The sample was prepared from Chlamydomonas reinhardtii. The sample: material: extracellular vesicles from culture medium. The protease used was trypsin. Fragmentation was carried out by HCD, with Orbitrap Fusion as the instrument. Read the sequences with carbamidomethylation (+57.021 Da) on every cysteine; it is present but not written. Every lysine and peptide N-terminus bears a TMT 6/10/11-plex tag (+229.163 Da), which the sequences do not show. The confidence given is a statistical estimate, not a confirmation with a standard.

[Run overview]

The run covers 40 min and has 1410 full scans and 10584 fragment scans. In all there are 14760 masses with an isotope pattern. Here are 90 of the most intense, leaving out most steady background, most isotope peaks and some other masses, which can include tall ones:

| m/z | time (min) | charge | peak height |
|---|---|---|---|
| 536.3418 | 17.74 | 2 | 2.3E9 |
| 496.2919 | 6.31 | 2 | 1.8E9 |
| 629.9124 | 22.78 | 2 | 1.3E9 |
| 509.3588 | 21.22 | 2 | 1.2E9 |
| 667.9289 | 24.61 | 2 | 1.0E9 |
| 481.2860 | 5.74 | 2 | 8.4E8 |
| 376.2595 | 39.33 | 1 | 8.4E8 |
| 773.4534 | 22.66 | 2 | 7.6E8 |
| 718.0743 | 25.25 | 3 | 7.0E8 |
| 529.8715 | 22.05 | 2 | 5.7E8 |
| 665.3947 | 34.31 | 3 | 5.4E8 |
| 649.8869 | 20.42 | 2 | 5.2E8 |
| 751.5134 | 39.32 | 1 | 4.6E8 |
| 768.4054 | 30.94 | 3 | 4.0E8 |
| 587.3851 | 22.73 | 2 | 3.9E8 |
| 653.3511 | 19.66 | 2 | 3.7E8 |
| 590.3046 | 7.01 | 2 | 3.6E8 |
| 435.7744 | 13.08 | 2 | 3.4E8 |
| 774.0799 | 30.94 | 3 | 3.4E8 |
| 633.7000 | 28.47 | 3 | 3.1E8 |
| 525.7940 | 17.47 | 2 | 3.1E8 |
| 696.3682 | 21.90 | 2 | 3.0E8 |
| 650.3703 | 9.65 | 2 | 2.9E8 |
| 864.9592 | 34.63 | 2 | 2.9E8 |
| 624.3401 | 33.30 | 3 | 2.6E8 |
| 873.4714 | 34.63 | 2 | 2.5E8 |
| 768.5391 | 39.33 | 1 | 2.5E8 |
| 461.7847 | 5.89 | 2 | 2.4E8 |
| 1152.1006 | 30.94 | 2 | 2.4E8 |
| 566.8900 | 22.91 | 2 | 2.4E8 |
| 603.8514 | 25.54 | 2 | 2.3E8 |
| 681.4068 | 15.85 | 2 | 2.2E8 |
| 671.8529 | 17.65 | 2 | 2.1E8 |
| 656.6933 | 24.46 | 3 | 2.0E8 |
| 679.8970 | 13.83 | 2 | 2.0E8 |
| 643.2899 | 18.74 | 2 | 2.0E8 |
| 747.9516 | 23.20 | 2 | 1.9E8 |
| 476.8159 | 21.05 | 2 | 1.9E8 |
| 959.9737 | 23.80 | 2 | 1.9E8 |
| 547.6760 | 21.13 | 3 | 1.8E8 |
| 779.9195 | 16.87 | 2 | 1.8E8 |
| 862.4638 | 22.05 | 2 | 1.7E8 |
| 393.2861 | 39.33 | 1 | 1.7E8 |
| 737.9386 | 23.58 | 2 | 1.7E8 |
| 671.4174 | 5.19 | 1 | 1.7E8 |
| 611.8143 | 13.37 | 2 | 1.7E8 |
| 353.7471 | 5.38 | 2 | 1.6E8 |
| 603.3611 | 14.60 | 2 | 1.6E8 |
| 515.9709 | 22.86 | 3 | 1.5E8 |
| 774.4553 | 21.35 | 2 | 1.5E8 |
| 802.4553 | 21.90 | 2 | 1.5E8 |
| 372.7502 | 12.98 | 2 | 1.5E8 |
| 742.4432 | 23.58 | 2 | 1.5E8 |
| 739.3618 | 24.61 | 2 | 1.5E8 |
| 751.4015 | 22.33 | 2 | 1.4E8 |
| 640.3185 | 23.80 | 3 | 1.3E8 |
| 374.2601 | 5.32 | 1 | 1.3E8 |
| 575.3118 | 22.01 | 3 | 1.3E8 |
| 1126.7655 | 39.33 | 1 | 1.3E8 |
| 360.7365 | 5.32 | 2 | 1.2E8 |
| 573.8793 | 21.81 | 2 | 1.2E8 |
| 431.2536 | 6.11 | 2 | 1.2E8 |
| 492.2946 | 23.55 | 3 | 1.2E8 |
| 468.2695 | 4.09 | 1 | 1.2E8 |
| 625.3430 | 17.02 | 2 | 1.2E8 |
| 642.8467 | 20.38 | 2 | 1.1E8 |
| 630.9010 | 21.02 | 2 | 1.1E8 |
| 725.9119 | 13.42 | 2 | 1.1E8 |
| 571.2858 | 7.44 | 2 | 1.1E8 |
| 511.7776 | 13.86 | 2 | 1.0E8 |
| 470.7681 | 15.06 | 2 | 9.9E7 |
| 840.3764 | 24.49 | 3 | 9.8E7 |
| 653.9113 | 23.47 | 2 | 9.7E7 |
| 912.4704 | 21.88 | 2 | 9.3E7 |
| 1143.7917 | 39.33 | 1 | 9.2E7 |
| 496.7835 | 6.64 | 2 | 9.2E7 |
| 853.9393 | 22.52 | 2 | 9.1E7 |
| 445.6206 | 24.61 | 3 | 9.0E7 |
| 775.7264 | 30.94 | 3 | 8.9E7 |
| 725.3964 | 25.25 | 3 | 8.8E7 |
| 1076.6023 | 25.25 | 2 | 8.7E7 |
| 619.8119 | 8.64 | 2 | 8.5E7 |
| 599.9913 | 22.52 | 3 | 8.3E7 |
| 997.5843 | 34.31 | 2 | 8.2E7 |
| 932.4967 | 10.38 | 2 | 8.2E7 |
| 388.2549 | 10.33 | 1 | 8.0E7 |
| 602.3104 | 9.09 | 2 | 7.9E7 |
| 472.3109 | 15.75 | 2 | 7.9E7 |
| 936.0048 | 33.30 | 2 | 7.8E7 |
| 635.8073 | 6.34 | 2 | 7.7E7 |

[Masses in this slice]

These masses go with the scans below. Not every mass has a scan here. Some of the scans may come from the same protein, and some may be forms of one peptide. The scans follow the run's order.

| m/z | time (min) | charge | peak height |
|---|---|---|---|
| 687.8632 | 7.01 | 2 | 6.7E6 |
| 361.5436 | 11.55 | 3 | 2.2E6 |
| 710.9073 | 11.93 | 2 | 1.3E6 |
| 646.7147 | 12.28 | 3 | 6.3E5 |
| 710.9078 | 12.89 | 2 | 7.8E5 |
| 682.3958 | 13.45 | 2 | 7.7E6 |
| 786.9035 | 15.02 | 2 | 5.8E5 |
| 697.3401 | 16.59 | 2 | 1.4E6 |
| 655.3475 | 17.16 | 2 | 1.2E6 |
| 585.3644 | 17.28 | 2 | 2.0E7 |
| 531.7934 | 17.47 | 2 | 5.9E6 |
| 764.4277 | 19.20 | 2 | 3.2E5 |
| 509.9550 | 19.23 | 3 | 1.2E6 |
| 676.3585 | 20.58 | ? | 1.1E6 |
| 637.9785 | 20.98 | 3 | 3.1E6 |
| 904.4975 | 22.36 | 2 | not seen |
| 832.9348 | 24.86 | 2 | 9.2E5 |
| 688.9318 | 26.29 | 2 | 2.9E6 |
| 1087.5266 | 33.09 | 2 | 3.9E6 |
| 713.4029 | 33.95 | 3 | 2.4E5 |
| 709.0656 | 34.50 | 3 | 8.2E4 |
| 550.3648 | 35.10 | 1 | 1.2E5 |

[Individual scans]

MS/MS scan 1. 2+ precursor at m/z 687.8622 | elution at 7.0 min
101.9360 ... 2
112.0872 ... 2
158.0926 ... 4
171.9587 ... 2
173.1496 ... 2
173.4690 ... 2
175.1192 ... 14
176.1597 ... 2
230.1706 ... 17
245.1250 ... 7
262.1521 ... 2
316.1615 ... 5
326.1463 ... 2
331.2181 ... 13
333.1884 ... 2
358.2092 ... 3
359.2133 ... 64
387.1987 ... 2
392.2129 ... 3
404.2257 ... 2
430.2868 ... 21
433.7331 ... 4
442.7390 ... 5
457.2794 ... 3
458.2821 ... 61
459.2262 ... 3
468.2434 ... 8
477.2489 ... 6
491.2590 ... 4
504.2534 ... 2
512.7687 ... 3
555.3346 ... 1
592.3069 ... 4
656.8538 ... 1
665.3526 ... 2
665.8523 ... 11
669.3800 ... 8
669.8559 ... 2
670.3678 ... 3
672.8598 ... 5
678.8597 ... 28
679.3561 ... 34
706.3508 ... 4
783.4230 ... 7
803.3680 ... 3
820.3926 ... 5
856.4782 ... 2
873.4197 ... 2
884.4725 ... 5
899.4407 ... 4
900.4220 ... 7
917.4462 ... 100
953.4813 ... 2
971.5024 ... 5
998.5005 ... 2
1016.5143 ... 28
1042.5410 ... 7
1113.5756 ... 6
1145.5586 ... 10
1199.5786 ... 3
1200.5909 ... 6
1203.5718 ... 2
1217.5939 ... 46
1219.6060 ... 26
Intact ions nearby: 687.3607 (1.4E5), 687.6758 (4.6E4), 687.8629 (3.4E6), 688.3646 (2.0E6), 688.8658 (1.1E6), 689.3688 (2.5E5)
Identified fragments: y9 = 917.4462, b1 = 359.2133, b2 = 458.2821, precursor-NH3(2+) = 679.3561, y10 = 1016.5143, precursor-H2O(2+) = 678.8597, a2 = 430.2868, cleaved tag = 230.1706, y1 = 175.1192, a1 = 331.2181, b4 = 669.3800, b5 = 783.4230, b8 = 1042.5410, y9-NH3 = 900.4220, y2-NH3 = 245.1250, b9 = 1113.5756, y3-NH3 = 316.1615, y8 = 820.3926, b7 = 971.5024, b6 = 884.4725, y7 = 706.3508, y5 = 491.2590, y6 = 592.3069, y9-H2O = 899.4407, y1-NH3 = 158.0926, y9(2+) = 459.2262, y8-NH3 = 803.3680, y2 = 262.1521, y4 = 404.2257, y3 = 333.1884, PNN internal = 326.1463, y4-NH3 = 387.1987, a6 = 856.4782, imm(R-NH3) = 112.0872, y10-H2O = 998.5005, b3 = 555.3346
Call: EVPNNTSAASR
Confidence: 99%
Protein: Uncharacterized protein (CHLRE_16g657350v5, A8J8I4)

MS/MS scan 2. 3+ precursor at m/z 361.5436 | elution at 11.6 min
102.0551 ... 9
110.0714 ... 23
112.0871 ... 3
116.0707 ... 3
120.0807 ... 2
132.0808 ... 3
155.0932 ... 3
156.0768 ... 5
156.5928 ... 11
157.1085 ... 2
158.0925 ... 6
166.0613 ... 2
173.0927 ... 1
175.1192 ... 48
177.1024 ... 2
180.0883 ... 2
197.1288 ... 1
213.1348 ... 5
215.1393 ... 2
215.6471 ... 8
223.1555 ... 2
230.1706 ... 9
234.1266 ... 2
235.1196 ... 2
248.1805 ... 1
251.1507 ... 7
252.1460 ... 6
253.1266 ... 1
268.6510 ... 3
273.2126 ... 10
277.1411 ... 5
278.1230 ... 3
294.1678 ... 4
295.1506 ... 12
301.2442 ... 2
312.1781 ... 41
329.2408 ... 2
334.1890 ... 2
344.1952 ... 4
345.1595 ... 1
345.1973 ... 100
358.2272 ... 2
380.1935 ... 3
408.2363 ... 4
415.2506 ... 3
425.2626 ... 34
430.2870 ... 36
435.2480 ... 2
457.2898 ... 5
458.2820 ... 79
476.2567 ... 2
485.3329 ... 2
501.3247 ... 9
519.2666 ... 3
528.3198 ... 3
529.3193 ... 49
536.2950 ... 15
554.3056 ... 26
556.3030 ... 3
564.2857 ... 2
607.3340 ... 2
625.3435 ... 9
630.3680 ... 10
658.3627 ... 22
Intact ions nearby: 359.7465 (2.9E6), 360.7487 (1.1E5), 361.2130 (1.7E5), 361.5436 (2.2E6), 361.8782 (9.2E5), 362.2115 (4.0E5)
Identified fragments: b1 = 345.1973, b2 = 458.2820, b3 = 529.3193, y1 = 175.1192, y2 = 312.1781, a2 = 430.2870, y3 = 425.2626, y4 = 554.3056, imm(H) = 110.0714, b4 = 658.3627, y4-H2O = 536.2950, y2-NH3 = 295.1506, y2(2+) = 156.5928, a4 = 630.3680, cleaved tag = 230.1706, a3 = 501.3247, imm(E) = 102.0551, y5 = 625.3435, LH internal = 251.1507, y1-NH3 = 158.0925, y3(2+) = 213.1348, y2-H2O = 294.1678, y3-NH3 = 408.2363, y4-H2O(2+) = 268.6510, imm(R-NH3) = 112.0871, ELH internal = 380.1935, y1-H2O = 157.1085, LH-CO internal = 223.1555, y5-H2O = 607.3340
Call: DIAELHR
Confidence: 99%
Protein: Uncharacterized protein (CHLRE_06g278221v5, A0A2K3DP79)

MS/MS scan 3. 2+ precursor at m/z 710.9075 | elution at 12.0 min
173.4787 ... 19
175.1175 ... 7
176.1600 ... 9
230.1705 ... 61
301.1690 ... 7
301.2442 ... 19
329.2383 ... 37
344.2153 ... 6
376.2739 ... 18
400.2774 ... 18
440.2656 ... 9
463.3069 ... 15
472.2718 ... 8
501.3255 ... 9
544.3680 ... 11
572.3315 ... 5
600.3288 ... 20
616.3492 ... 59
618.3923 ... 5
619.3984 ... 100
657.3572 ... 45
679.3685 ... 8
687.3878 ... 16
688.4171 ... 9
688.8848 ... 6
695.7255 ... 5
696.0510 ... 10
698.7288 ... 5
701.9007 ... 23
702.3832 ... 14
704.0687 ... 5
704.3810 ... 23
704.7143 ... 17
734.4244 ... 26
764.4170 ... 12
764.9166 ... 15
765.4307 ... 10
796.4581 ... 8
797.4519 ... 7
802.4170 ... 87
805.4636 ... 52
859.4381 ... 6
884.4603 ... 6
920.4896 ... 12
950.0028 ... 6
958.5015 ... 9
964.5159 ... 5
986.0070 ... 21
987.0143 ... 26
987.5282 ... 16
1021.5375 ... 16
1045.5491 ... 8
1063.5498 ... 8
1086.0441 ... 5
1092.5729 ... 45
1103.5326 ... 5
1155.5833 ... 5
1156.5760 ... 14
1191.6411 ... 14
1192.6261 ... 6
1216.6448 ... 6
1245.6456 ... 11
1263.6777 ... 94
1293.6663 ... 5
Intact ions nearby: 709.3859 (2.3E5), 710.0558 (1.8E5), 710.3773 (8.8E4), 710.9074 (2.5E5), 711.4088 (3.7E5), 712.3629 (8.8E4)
Identified fragments: y4 = 619.3984, b6 = 802.4170, cleaved tag = 230.1705, b4 = 616.3492, y6 = 805.4636, y9 = 1092.5729, b1 = 329.2383, y5 = 734.4244, precursor-H2O(2+) = 701.9007, a1 = 301.2442, y1 = 376.2739, b2 = 400.2774, y8 = 1021.5375, b5 = 687.3878, y2 = 463.3069, precursor-NH3(2+) = 702.3832, y7 = 920.4896, y3-H2O = 544.3680, b8 = 958.5015, b3 = 501.3255, b9 = 1045.5491, b7 = 859.4381
Call: VATDAN(deam)GVSK
Confidence: 99%
Protein: Polyadenylate-binding protein (CHLRE_01g039300v5, A0A2K3E7A5)

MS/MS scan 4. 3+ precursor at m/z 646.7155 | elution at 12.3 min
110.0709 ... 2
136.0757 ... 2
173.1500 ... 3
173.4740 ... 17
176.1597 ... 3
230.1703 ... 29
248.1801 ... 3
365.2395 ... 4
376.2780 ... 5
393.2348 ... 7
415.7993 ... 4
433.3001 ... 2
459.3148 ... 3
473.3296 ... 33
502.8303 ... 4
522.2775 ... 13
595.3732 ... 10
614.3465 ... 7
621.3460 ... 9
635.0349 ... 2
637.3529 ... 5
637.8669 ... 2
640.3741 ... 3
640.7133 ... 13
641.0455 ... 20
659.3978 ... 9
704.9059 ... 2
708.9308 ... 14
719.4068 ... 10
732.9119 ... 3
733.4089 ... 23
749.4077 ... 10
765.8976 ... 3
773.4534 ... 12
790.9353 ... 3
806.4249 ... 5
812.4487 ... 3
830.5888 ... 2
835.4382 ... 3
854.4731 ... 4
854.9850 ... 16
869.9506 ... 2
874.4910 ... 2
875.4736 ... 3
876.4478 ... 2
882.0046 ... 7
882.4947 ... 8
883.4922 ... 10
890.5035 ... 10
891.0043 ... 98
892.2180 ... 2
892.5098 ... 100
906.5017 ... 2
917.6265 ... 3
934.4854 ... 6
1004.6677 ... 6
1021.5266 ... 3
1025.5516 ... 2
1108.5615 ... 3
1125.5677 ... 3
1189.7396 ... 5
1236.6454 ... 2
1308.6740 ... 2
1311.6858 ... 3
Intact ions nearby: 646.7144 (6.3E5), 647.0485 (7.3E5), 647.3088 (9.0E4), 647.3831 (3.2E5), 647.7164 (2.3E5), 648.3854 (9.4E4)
Identified fragments: y2 = 473.3296, cleaved tag = 230.1703, b9(2+) = 733.4089, precursor-NH3(3+) = 641.0455, y9(2+) = 708.9308, b2 = 522.2775, precursor-H2O(3+) = 640.7133, y10(2+) = 773.4534, y7(2+) = 595.3732, b4 = 749.4077, b3 = 621.3460, y8(2+) = 659.3978, b1 = 393.2348, y5 = 1004.6677, b6 = 934.4854, y7 = 1189.7396, y1 = 376.2780, b5 = 806.4249, a1 = 365.2395, y5(2+) = 502.8303, y3(2+) = 415.7993, y4(2+) = 459.3148, b7 = 1021.5266, y4 = 917.6265, b8 = 1108.5615, imm(Y) = 136.0757, y3 = 830.5888
Call: YEVQGQSSKPK
Confidence: 99%
Protein: Uncharacterized protein (CHLRE_16g657350v5, A8J8I4)

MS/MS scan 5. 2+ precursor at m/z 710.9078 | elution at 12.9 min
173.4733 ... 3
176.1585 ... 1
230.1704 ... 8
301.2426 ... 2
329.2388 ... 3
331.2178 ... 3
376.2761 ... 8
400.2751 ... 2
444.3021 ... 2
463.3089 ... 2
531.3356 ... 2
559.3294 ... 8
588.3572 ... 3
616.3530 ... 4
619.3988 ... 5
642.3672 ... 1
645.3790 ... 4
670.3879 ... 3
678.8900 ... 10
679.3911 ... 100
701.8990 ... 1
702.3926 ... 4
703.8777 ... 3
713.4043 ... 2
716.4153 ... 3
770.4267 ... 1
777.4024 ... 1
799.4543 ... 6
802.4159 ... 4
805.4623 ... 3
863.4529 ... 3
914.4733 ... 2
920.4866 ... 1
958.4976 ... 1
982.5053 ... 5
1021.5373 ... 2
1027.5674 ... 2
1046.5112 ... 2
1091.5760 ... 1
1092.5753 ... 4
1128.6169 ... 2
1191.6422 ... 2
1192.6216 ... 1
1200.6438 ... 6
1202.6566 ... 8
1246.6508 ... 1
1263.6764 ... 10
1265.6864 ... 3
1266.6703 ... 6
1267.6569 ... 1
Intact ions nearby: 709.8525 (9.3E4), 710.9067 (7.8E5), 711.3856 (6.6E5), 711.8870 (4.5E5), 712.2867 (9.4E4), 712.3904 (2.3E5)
Same precursor as scan 3. Shared peaks include that scan's b8, y1, y2, y4, y6, y7, y8 and y9.
Identified fragments: y1 = 376.2761, cleaved tag = 230.1704, y4 = 619.3988, b4 = 616.3530, b6 = 802.4159, y9 = 1092.5753, precursor-NH3(2+) = 702.3926, b1 = 329.2388, y6 = 805.4623, y5-H2O = 716.4153, a4 = 588.3572, y8 = 1021.5373, y2 = 463.3089, a1 = 301.2426, b2 = 400.2751, precursor-H2O(2+) = 701.8990, b8 = 958.4976, y7 = 920.4866
Call: VATDAN(deam)GVSK
Confidence: 95%
Protein: Polyadenylate-binding protein (CHLRE_01g039300v5, A0A2K3E7A5)

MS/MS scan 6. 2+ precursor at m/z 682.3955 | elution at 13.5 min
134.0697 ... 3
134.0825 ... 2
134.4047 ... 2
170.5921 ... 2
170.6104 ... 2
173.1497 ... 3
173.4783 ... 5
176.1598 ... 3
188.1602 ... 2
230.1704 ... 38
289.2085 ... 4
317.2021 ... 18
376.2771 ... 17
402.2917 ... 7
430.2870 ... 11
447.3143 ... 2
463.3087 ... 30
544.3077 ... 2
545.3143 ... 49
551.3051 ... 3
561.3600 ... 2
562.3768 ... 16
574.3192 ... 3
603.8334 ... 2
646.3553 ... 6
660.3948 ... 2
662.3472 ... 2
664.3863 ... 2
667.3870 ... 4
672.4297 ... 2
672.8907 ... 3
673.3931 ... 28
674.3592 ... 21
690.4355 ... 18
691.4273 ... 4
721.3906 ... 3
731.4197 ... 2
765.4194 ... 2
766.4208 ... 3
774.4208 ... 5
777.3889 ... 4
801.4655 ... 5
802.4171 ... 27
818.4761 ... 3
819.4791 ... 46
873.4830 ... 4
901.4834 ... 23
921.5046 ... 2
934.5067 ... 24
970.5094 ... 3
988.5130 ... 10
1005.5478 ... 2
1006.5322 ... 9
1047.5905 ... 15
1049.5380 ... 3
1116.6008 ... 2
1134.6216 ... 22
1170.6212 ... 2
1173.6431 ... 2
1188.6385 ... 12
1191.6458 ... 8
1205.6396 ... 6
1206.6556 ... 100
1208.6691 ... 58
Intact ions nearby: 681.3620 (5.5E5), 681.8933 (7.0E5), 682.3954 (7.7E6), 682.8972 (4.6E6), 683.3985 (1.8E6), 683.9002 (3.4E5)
Identified fragments: b3 = 545.3143, y5 = 819.4791, cleaved tag = 230.1704, y2 = 463.3087, precursor-H2O(2+) = 673.3931, b5 = 802.4171, y6 = 934.5067, b6 = 901.4834, b4 = 674.3592, b1 = 317.2021, y4 = 690.4355, y1 = 376.2771, y3 = 562.3768, y7 = 1047.5905, b2 = 430.2870, b7 = 988.5130, a2 = 402.2917, a5 = 774.4208, y5-H2O = 801.4655, a1 = 289.2085, b7-H2O = 970.5094, y4-H2O = 672.4297
Call: SIDEQVSK
Confidence: 99%
Protein: Uncharacterized protein (CHLRE_16g657350v5, A8J8I4)

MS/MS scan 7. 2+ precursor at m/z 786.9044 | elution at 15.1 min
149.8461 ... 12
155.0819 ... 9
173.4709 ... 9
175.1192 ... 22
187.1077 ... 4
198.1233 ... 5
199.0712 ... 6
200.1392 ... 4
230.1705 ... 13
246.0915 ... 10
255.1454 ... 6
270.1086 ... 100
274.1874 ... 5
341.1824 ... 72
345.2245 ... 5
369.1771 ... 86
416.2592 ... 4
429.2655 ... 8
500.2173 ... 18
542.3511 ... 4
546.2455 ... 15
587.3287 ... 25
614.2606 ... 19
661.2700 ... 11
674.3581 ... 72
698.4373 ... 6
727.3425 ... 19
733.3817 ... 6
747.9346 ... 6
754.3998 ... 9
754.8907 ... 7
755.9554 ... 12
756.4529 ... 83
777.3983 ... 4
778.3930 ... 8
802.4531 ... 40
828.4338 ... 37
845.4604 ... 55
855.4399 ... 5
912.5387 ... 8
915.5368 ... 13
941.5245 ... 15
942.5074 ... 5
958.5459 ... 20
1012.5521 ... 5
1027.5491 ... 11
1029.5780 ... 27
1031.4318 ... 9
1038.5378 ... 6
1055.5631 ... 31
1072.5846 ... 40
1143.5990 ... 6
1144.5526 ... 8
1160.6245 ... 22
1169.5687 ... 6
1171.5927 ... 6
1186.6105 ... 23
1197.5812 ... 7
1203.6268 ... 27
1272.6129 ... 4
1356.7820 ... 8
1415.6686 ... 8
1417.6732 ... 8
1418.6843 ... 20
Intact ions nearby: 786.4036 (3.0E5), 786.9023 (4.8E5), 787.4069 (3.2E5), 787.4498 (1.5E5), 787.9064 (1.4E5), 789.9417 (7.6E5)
Identified fragments: y1 = 175.1192, y4 = 546.2455, cleaved tag = 230.1705, y5 = 661.2700, b8 = 1027.5491, b2 = 429.2655, y10 = 1144.5526, b7 = 912.5387, precursor-NH3(2+) = 778.3930, b5 = 698.4373, b9-H2O = 1169.5687, y2-NH3 = 255.1454, b3 = 542.3511, y11 = 1272.6129
Call: AQLGVVDDCNPR
Confidence: 85%
Other candidates: other (confidence 15%)
Protein: Pherophorin domain-containing protein (CHLRE_12g551552v5, A0A2K3D739)

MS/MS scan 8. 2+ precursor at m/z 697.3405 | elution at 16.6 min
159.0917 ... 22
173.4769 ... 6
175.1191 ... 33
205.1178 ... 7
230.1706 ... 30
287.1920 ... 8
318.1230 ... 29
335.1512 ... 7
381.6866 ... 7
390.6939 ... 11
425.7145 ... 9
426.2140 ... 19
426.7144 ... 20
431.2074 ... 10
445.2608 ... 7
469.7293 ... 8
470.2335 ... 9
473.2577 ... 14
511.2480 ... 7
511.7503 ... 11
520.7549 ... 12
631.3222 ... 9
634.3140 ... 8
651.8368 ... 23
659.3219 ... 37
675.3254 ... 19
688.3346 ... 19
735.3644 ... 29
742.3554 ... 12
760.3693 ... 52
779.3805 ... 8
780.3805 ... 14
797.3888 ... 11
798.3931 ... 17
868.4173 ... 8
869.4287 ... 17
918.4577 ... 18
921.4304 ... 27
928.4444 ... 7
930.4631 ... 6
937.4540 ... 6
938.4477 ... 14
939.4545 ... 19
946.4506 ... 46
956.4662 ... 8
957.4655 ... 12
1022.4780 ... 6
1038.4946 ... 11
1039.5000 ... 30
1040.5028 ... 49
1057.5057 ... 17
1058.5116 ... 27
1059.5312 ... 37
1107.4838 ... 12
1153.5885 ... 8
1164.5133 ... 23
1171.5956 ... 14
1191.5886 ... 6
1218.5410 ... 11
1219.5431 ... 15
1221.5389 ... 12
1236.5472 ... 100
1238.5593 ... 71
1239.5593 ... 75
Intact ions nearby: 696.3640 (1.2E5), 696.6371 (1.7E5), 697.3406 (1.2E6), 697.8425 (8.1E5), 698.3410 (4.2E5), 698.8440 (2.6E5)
Identified fragments: b6 = 760.3693, b7 = 946.4506, b5 = 659.3219, b8 = 1059.5312, y1 = 175.1191, cleaved tag = 230.1706, y2-NH3 = 318.1230, y5 = 735.3644, y7 = 921.4304, imm(W) = 159.0917, precursor-H2O(2+) = 688.3346, a7 = 918.4577, b3 = 473.2577, y9 = 1107.4838, b6-H2O = 742.3554, y3-NH3 = 431.2074, a5 = 631.3222, b1 = 287.1920, y4 = 634.3140, a3 = 445.2608, y2 = 335.1512, b7-H2O = 928.4444
Call: GGEGETWLCR
Confidence: 99%
Protein: Uncharacterized protein (CHLRE_16g657350v5, A8J8I4)

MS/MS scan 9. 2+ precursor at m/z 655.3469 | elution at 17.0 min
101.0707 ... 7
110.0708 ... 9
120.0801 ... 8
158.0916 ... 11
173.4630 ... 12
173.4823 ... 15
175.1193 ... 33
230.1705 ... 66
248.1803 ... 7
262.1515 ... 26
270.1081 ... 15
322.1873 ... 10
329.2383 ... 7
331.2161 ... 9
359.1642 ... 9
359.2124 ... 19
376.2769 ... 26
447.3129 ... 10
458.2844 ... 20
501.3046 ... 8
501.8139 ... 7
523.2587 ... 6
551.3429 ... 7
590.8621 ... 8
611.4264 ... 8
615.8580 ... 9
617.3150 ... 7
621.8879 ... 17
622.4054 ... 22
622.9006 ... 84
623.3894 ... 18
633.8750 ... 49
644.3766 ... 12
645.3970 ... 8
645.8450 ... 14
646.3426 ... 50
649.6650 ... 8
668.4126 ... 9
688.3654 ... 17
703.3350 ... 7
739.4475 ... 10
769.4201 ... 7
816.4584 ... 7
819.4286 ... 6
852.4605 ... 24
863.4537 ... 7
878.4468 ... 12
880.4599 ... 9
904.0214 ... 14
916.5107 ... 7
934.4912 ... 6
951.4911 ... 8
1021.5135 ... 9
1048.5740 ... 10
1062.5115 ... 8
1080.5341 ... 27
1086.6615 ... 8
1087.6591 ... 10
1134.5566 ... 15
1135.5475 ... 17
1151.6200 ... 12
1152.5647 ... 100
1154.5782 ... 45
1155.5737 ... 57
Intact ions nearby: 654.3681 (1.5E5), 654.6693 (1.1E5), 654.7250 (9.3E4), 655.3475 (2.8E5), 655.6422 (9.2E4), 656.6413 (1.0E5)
Identified fragments: cleaved tag = 230.1705, precursor-H2O(2+) = 646.3426, y1 = 175.1193, b9 = 1135.5475, b4 = 688.3654, y9 = 878.4468, y1-NH3 = 158.0916, b7 = 1021.5135, y4-NH3 = 359.1642, imm(F) = 120.0801, b3 = 617.3150, imm(Q) = 101.0707, b5-H2O = 769.4201, y5 = 523.2587, b6 = 934.4912
Call: W(ox)GQAVFSGGR
Confidence: 75%
Other candidates: other (confidence 25%)
Protein: Vegetative cell wall protein gp1 (GP1, Q9FPQ6), if the peptide is right

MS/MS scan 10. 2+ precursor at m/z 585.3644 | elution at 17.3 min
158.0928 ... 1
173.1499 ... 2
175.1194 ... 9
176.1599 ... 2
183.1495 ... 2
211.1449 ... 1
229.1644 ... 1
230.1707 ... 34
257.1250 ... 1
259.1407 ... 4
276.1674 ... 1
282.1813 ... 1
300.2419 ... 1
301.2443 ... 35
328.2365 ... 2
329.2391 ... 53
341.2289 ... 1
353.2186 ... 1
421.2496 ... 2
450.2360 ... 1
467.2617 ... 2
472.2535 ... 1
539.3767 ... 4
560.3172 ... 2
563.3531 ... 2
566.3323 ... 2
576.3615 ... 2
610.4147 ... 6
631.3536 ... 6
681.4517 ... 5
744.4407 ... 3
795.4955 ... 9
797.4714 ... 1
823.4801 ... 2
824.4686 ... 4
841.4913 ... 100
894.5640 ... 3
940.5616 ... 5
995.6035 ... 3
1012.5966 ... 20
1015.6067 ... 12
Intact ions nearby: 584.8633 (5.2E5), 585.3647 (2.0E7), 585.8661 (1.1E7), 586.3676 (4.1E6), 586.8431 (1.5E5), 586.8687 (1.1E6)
Identified fragments: y8 = 841.4913, b1 = 329.2391, a1 = 301.2443, cleaved tag = 230.1707, y1 = 175.1194, b6 = 795.4955, y6 = 631.3536, b4 = 610.4147, b5 = 681.4517, y2-NH3 = 259.1407, b3 = 539.3767, y8-NH3 = 824.4686, b7 = 894.5640, b8 = 995.6035, y7 = 744.4407, precursor-H2O(2+) = 576.3615, PIAANV internal = 566.3323, PI-CO internal = 183.1495, y5 = 560.3172, PIAAN internal = 467.2617, y8(2+) = 421.2496, y8-H2O = 823.4801, y4-NH3 = 472.2535, PIA internal = 282.1813, y2 = 276.1674, y1-NH3 = 158.0928, PIAA internal = 353.2186, PI internal = 211.1449, AAN internal = 257.1250
Call: VPIAANVTR
Confidence: 99%
Protein: Vegetative cell wall protein gp1 (GP1, Q9FPQ6)

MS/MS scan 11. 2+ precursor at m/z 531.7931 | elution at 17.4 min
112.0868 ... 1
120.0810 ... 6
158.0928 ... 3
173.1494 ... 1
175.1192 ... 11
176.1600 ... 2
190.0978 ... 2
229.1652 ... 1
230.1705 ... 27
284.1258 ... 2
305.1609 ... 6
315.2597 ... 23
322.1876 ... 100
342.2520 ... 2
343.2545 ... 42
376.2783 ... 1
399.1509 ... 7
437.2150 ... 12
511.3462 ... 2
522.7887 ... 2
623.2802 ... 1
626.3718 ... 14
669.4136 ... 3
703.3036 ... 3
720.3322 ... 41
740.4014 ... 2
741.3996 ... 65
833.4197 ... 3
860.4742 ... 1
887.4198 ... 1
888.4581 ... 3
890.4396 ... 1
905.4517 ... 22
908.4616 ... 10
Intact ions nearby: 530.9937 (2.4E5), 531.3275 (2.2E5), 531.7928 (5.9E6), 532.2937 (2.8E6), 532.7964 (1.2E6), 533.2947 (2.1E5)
Identified fragments: y2 = 322.1876, b5 = 741.3996, b1 = 343.2545, y6 = 720.3322, cleaved tag = 230.1705, a1 = 315.2597, b4 = 626.3718, y3 = 437.2150, y1 = 175.1192, PADD internal = 399.1509, imm(F) = 120.0810, y2-NH3 = 305.1609, y1-NH3 = 158.0928, y6-NH3 = 703.3036, b3 = 511.3462, PAD internal = 284.1258, precursor-H2O(2+) = 522.7887, y5 = 623.2802, imm(R-NH3) = 112.0868
Call: IPADDFR
Confidence: 99%
Protein: Peptidase M20 dimerisation domain-containing protein (CHLRE_12g508500v5, A8IKB4)

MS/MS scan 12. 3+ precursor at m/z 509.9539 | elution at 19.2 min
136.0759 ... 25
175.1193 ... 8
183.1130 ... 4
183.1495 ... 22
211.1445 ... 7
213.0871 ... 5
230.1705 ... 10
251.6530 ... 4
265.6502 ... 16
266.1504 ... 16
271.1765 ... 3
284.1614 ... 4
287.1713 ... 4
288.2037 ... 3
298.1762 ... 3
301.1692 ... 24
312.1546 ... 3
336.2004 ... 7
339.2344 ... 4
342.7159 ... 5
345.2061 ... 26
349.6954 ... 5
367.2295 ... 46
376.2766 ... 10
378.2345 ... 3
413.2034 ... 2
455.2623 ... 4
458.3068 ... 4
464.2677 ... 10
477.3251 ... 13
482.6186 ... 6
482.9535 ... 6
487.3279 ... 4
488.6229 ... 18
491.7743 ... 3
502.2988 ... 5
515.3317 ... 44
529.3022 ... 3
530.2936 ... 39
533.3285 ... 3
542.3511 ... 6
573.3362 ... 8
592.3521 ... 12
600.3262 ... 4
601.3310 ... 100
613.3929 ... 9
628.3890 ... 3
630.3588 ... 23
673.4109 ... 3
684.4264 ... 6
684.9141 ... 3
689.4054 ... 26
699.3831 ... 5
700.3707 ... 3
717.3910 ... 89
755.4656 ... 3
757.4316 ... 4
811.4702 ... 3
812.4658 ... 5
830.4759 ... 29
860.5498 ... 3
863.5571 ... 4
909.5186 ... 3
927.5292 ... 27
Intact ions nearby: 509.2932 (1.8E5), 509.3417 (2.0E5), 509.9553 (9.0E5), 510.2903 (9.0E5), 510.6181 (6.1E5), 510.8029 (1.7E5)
Identified fragments: b3 = 601.3310, y7 = 717.3910, b1 = 367.2295, y5 = 515.3317, b2 = 530.2936, y8 = 830.4759, y9 = 927.5292, imm(Y) = 136.0759, b3(2+) = 301.1692, y6 = 630.3588, PL-CO internal = 183.1495, b2(2+) = 265.6502, cleaved tag = 230.1705, y9(2+) = 464.2677, y1 = 175.1193, a3 = 573.3362, PL internal = 211.1445, b4(2+) = 349.6954, a2 = 502.2988, y8-H2O = 812.4658, y7-H2O = 699.3831, y4 = 458.3068, y9-H2O(2+) = 455.2623, a1 = 339.2344, y2-NH3 = 271.1765, PLS internal = 298.1762, y7-NH3 = 700.3707, y9-H2O = 909.5186, b5 = 811.4702, y2 = 288.2037, PLSD internal = 413.2034
Call: HYAPLSDGGILR
Confidence: 99%
Protein: Peptidase M20 dimerisation domain-containing protein (CHLRE_12g508500v5, A8IKB4)

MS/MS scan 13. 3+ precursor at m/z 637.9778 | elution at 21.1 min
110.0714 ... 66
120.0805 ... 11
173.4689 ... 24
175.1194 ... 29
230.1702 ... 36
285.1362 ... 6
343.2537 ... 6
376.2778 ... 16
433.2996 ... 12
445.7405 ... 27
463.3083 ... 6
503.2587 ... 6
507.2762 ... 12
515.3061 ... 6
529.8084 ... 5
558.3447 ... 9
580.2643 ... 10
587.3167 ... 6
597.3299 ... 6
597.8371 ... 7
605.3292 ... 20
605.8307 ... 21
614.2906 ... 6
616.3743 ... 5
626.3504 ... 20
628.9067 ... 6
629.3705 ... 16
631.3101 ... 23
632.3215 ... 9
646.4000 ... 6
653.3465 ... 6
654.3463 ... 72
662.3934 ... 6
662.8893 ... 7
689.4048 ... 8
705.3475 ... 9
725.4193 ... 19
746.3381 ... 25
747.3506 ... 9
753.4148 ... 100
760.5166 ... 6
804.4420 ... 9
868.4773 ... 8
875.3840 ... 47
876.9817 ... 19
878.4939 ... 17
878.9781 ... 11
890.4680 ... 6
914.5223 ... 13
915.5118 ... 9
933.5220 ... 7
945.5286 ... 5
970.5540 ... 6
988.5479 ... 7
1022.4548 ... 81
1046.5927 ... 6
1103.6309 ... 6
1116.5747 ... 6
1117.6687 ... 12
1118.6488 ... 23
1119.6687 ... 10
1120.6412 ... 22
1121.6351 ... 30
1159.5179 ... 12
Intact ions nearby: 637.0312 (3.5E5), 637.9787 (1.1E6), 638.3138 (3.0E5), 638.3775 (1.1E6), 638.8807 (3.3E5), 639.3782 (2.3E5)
Identified fragments: b5 = 753.4148, y9 = 1022.4548, b4 = 654.3463, imm(H) = 110.0714, y8 = 875.3840, cleaved tag = 230.1702, y1 = 175.1194, b6(2+) = 445.7405, y7 = 746.3381, y6 = 631.3101, a4 = 626.3504, a5 = 725.4193, b3 = 507.2762, y10 = 1159.5179, imm(F) = 120.0805, y10(2+) = 580.2643, b10(2+) = 705.3475, b6 = 890.4680, y5 = 503.2587, y6-NH3 = 614.2906, HF internal = 285.1362
Call: GYGFVHFEDQAAADR
Confidence: 99%
Protein: Polyadenylate-binding protein (CHLRE_01g039300v5, A0A2K3E7A5)

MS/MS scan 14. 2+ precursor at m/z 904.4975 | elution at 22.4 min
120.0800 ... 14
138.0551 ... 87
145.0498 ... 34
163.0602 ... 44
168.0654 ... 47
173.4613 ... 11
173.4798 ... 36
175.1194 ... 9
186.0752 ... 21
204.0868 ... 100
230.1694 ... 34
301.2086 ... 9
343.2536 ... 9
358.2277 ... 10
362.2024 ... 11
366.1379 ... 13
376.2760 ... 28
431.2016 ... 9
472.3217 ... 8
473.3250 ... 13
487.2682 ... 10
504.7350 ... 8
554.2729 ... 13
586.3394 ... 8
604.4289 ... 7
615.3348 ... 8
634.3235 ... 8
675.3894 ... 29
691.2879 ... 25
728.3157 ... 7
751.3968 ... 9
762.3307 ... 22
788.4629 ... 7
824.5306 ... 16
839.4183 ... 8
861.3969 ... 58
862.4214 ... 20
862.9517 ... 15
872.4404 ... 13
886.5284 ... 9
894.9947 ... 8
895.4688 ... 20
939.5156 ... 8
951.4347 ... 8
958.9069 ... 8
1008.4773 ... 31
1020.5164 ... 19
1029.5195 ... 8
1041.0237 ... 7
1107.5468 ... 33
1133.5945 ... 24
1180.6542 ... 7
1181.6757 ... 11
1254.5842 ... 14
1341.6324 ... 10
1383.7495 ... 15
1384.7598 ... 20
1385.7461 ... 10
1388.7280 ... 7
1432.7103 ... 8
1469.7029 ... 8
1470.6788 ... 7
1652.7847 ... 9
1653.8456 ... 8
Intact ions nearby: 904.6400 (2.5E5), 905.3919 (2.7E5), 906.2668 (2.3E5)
Identified fragments: cleaved tag = 230.1694, y4 = 675.3894, y1 = 376.2760, b7 = 1133.5945, b6 = 1020.5164, b2 = 487.2682, b1 = 358.2277, b3 = 615.3348, b10 = 1432.7103, y5 = 788.4629
Call: QEQYLEIPSDK
Confidence: 90%
Protein: phosphoglycerate mutase (2,3-diphosphoglycerate-independent) (CHLRE_06g272050v5, A8HVU5)

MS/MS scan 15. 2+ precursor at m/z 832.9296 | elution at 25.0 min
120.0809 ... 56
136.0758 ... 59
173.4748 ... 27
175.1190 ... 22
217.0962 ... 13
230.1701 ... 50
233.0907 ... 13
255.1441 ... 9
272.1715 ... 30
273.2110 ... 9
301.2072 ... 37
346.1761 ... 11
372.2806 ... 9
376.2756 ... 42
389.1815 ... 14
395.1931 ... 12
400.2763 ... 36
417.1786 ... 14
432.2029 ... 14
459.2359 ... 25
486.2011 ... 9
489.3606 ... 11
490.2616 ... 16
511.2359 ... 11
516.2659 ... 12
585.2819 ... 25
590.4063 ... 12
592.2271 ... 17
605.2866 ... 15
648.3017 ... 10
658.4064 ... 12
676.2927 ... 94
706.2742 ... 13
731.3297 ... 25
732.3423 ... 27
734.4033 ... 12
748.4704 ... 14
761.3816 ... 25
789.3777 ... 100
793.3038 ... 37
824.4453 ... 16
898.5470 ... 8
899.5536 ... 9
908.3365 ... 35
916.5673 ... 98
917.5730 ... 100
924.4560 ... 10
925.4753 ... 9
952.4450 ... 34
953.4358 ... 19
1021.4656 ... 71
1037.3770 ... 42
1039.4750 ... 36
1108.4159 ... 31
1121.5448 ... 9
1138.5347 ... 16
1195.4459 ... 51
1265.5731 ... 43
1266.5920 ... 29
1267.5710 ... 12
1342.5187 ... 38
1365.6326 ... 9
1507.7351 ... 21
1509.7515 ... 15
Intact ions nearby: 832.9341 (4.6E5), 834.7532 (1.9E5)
Identified fragments: imm(Y) = 136.0758, cleaved tag = 230.1701, y10 = 1265.5731, b1 = 301.2072, b2 = 400.2763, y1 = 175.1190, y4 = 490.2616, y5 = 605.2866, a2 = 372.2806, a1 = 273.2110
Call: AVPYWVDDESVR
Confidence: 90%
Protein: SPX domain-containing protein (CHLRE_09g402775v5, A0A2K3DF66)

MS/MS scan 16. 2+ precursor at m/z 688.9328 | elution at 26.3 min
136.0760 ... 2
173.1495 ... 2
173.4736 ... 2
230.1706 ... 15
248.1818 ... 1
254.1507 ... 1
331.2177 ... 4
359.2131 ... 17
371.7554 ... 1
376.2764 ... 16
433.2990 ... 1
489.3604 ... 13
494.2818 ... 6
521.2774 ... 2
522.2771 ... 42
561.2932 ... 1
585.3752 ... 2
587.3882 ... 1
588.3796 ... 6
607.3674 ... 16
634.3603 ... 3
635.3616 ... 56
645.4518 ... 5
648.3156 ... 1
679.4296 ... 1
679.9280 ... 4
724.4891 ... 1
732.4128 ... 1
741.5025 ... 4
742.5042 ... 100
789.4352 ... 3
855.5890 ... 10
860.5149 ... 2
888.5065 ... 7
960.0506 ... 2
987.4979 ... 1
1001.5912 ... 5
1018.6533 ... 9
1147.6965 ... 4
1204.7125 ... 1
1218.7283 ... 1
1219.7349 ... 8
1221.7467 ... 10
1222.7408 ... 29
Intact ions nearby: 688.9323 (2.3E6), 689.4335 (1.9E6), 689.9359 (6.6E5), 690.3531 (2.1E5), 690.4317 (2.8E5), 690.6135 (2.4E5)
Identified fragments: y5 = 742.5042, b3 = 635.3616, b2 = 522.2771, b1 = 359.2131, y1 = 376.2764, a3 = 607.3674, cleaved tag = 230.1706, y2 = 489.3604, y6 = 855.5890, y7 = 1018.6533, b6 = 888.5065, a2 = 494.2818, y4 = 645.4518, b7 = 1001.5912, a1 = 331.2177, precursor-H2O(2+) = 679.9280, b5 = 789.4352, a6 = 860.5149, imm(Y) = 136.0760, PGV internal = 254.1507, y5(2+) = 371.7554, b4 = 732.4128
Call: EYIPGVLK
Confidence: 99%
Protein: Elongation factor G, chloroplastic (CHLRE_02g076250v5, A0A2K3E076)

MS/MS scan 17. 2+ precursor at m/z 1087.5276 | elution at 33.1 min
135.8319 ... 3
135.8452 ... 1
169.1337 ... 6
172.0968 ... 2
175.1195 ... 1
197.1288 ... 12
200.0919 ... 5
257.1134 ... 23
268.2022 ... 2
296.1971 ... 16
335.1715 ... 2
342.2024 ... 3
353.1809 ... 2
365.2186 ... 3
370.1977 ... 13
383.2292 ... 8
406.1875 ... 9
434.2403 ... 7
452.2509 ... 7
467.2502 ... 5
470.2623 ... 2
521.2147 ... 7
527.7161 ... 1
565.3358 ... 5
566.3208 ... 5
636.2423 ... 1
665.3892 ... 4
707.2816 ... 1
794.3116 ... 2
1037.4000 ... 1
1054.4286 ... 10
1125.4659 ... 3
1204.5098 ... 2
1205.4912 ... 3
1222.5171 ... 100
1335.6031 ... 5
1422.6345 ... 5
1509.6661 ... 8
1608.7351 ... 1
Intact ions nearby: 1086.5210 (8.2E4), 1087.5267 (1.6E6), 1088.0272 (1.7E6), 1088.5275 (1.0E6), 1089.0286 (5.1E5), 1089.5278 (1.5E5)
Identified fragments: nothing assigned
Call: no reliable match

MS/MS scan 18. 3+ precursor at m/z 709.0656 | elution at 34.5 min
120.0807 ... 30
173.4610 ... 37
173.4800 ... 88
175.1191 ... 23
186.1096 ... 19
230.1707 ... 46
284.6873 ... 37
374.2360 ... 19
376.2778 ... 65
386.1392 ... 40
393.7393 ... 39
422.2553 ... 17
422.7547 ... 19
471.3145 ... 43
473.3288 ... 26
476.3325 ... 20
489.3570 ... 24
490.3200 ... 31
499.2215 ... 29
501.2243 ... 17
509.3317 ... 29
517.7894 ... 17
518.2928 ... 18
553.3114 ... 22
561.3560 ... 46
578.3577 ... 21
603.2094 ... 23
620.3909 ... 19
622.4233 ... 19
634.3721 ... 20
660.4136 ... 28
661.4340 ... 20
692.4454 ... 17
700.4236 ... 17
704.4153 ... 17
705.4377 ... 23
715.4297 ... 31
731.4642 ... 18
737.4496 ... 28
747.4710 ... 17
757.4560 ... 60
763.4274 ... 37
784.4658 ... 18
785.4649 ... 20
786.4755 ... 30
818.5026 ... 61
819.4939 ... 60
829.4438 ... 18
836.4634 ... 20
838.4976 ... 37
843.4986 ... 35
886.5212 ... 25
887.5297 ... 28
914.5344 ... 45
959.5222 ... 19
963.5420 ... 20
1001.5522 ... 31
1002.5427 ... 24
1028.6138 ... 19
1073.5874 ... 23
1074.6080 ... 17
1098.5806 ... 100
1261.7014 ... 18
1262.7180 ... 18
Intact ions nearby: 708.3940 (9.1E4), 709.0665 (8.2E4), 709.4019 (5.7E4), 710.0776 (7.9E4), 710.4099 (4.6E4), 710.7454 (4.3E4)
Identified fragments: y10 = 1098.5806, y7 = 757.4560, cleaved tag = 230.1707, b8 = 914.5344, b3 = 471.3145, b7 = 843.4986, b5 = 715.4297, b6 = 786.4755, imm(F) = 120.0807, y6 = 660.4136, y1 = 175.1191
Call: AGLPFAGALPEDPVLSSVR
Confidence: 95%
Protein: Phosphate acetyltransferase (CHLRE_17g699000v5, A0A2K3CNT9)

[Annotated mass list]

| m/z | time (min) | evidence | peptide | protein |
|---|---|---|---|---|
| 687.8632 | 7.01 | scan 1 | EVPNNTSAASR | Uncharacterized protein (A8J8I4) |
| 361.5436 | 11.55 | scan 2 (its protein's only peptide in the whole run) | DIAELHR | Uncharacterized protein (A0A2K3DP79) (rests on one peptide) |
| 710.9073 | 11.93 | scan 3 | VATDAN(deam)GVSK | Polyadenylate-binding protein (A0A2K3E7A5) |
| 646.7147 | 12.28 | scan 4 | YEVQGQSSKPK | Uncharacterized protein (A8J8I4) |
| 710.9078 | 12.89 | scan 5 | VATDAN(deam)GVSK | Polyadenylate-binding protein (A0A2K3E7A5) |
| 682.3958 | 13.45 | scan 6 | SIDEQVSK | Uncharacterized protein (A8J8I4) |
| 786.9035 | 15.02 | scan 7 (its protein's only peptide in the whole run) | AQLGVVDDCNPR | Pherophorin domain-containing protein (A0A2K3D739) (rests on one peptide) |
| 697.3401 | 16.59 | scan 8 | GGEGETWLCR | Uncharacterized protein (A8J8I4) |
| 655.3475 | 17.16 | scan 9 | W(ox)GQAVFSGGR (uncertain) | GP1, if the peptide is right |
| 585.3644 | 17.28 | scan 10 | VPIAANVTR | GP1 |
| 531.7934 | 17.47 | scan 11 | IPADDFR | Peptidase M20 dimerisation domain-containing protein (A8IKB4) |
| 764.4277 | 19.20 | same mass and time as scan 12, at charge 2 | HYAPLSDGGILR | Peptidase M20 dimerisation domain-containing protein (A8IKB4) |
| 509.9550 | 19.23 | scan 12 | HYAPLSDGGILR | Peptidase M20 dimerisation domain-containing protein (A8IKB4) |
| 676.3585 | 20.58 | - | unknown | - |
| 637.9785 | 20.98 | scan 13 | GYGFVHFEDQAAADR | Polyadenylate-binding protein (A0A2K3E7A5) |
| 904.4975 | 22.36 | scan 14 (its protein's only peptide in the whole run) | QEQYLEIPSDK | phosphoglycerate mutase (2,3-diphosphoglycerate-independent) (A8HVU5) (rests on one peptide) |
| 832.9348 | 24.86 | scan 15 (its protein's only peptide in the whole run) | AVPYWVDDESVR | SPX domain-containing protein (A0A2K3DF66) (rests on one peptide) |
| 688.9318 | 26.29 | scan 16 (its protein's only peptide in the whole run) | EYIPGVLK | Elongation factor G, chloroplastic (A0A2K3E076) (rests on one peptide) |
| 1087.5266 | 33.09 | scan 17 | unknown | - |
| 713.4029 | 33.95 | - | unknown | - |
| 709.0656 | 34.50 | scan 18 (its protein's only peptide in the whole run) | AGLPFAGALPEDPVLSSVR | Phosphate acetyltransferase (A0A2K3CNT9) (rests on one peptide) |
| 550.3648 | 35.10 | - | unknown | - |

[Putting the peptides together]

- Scans 1, 4, 6 and 8: 4 peptides of Uncharacterized protein (CHLRE_16g657350v5, A8J8I4). These scans cover residues 12-22, 56-65, 285-295 and 348-355 of its 416 residues.
- Scans 3, 5 and 13: 2 peptides of Polyadenylate-binding protein (CHLRE_01g039300v5, A0A2K3E7A5). These scans cover residues 145-169 of its 657 residues.
- Scans 11 and 12: 2 peptides of Peptidase M20 dimerisation domain-containing protein (CHLRE_12g508500v5, A8IKB4). These scans cover residues 466-477 and 500-506 of its 537 residues.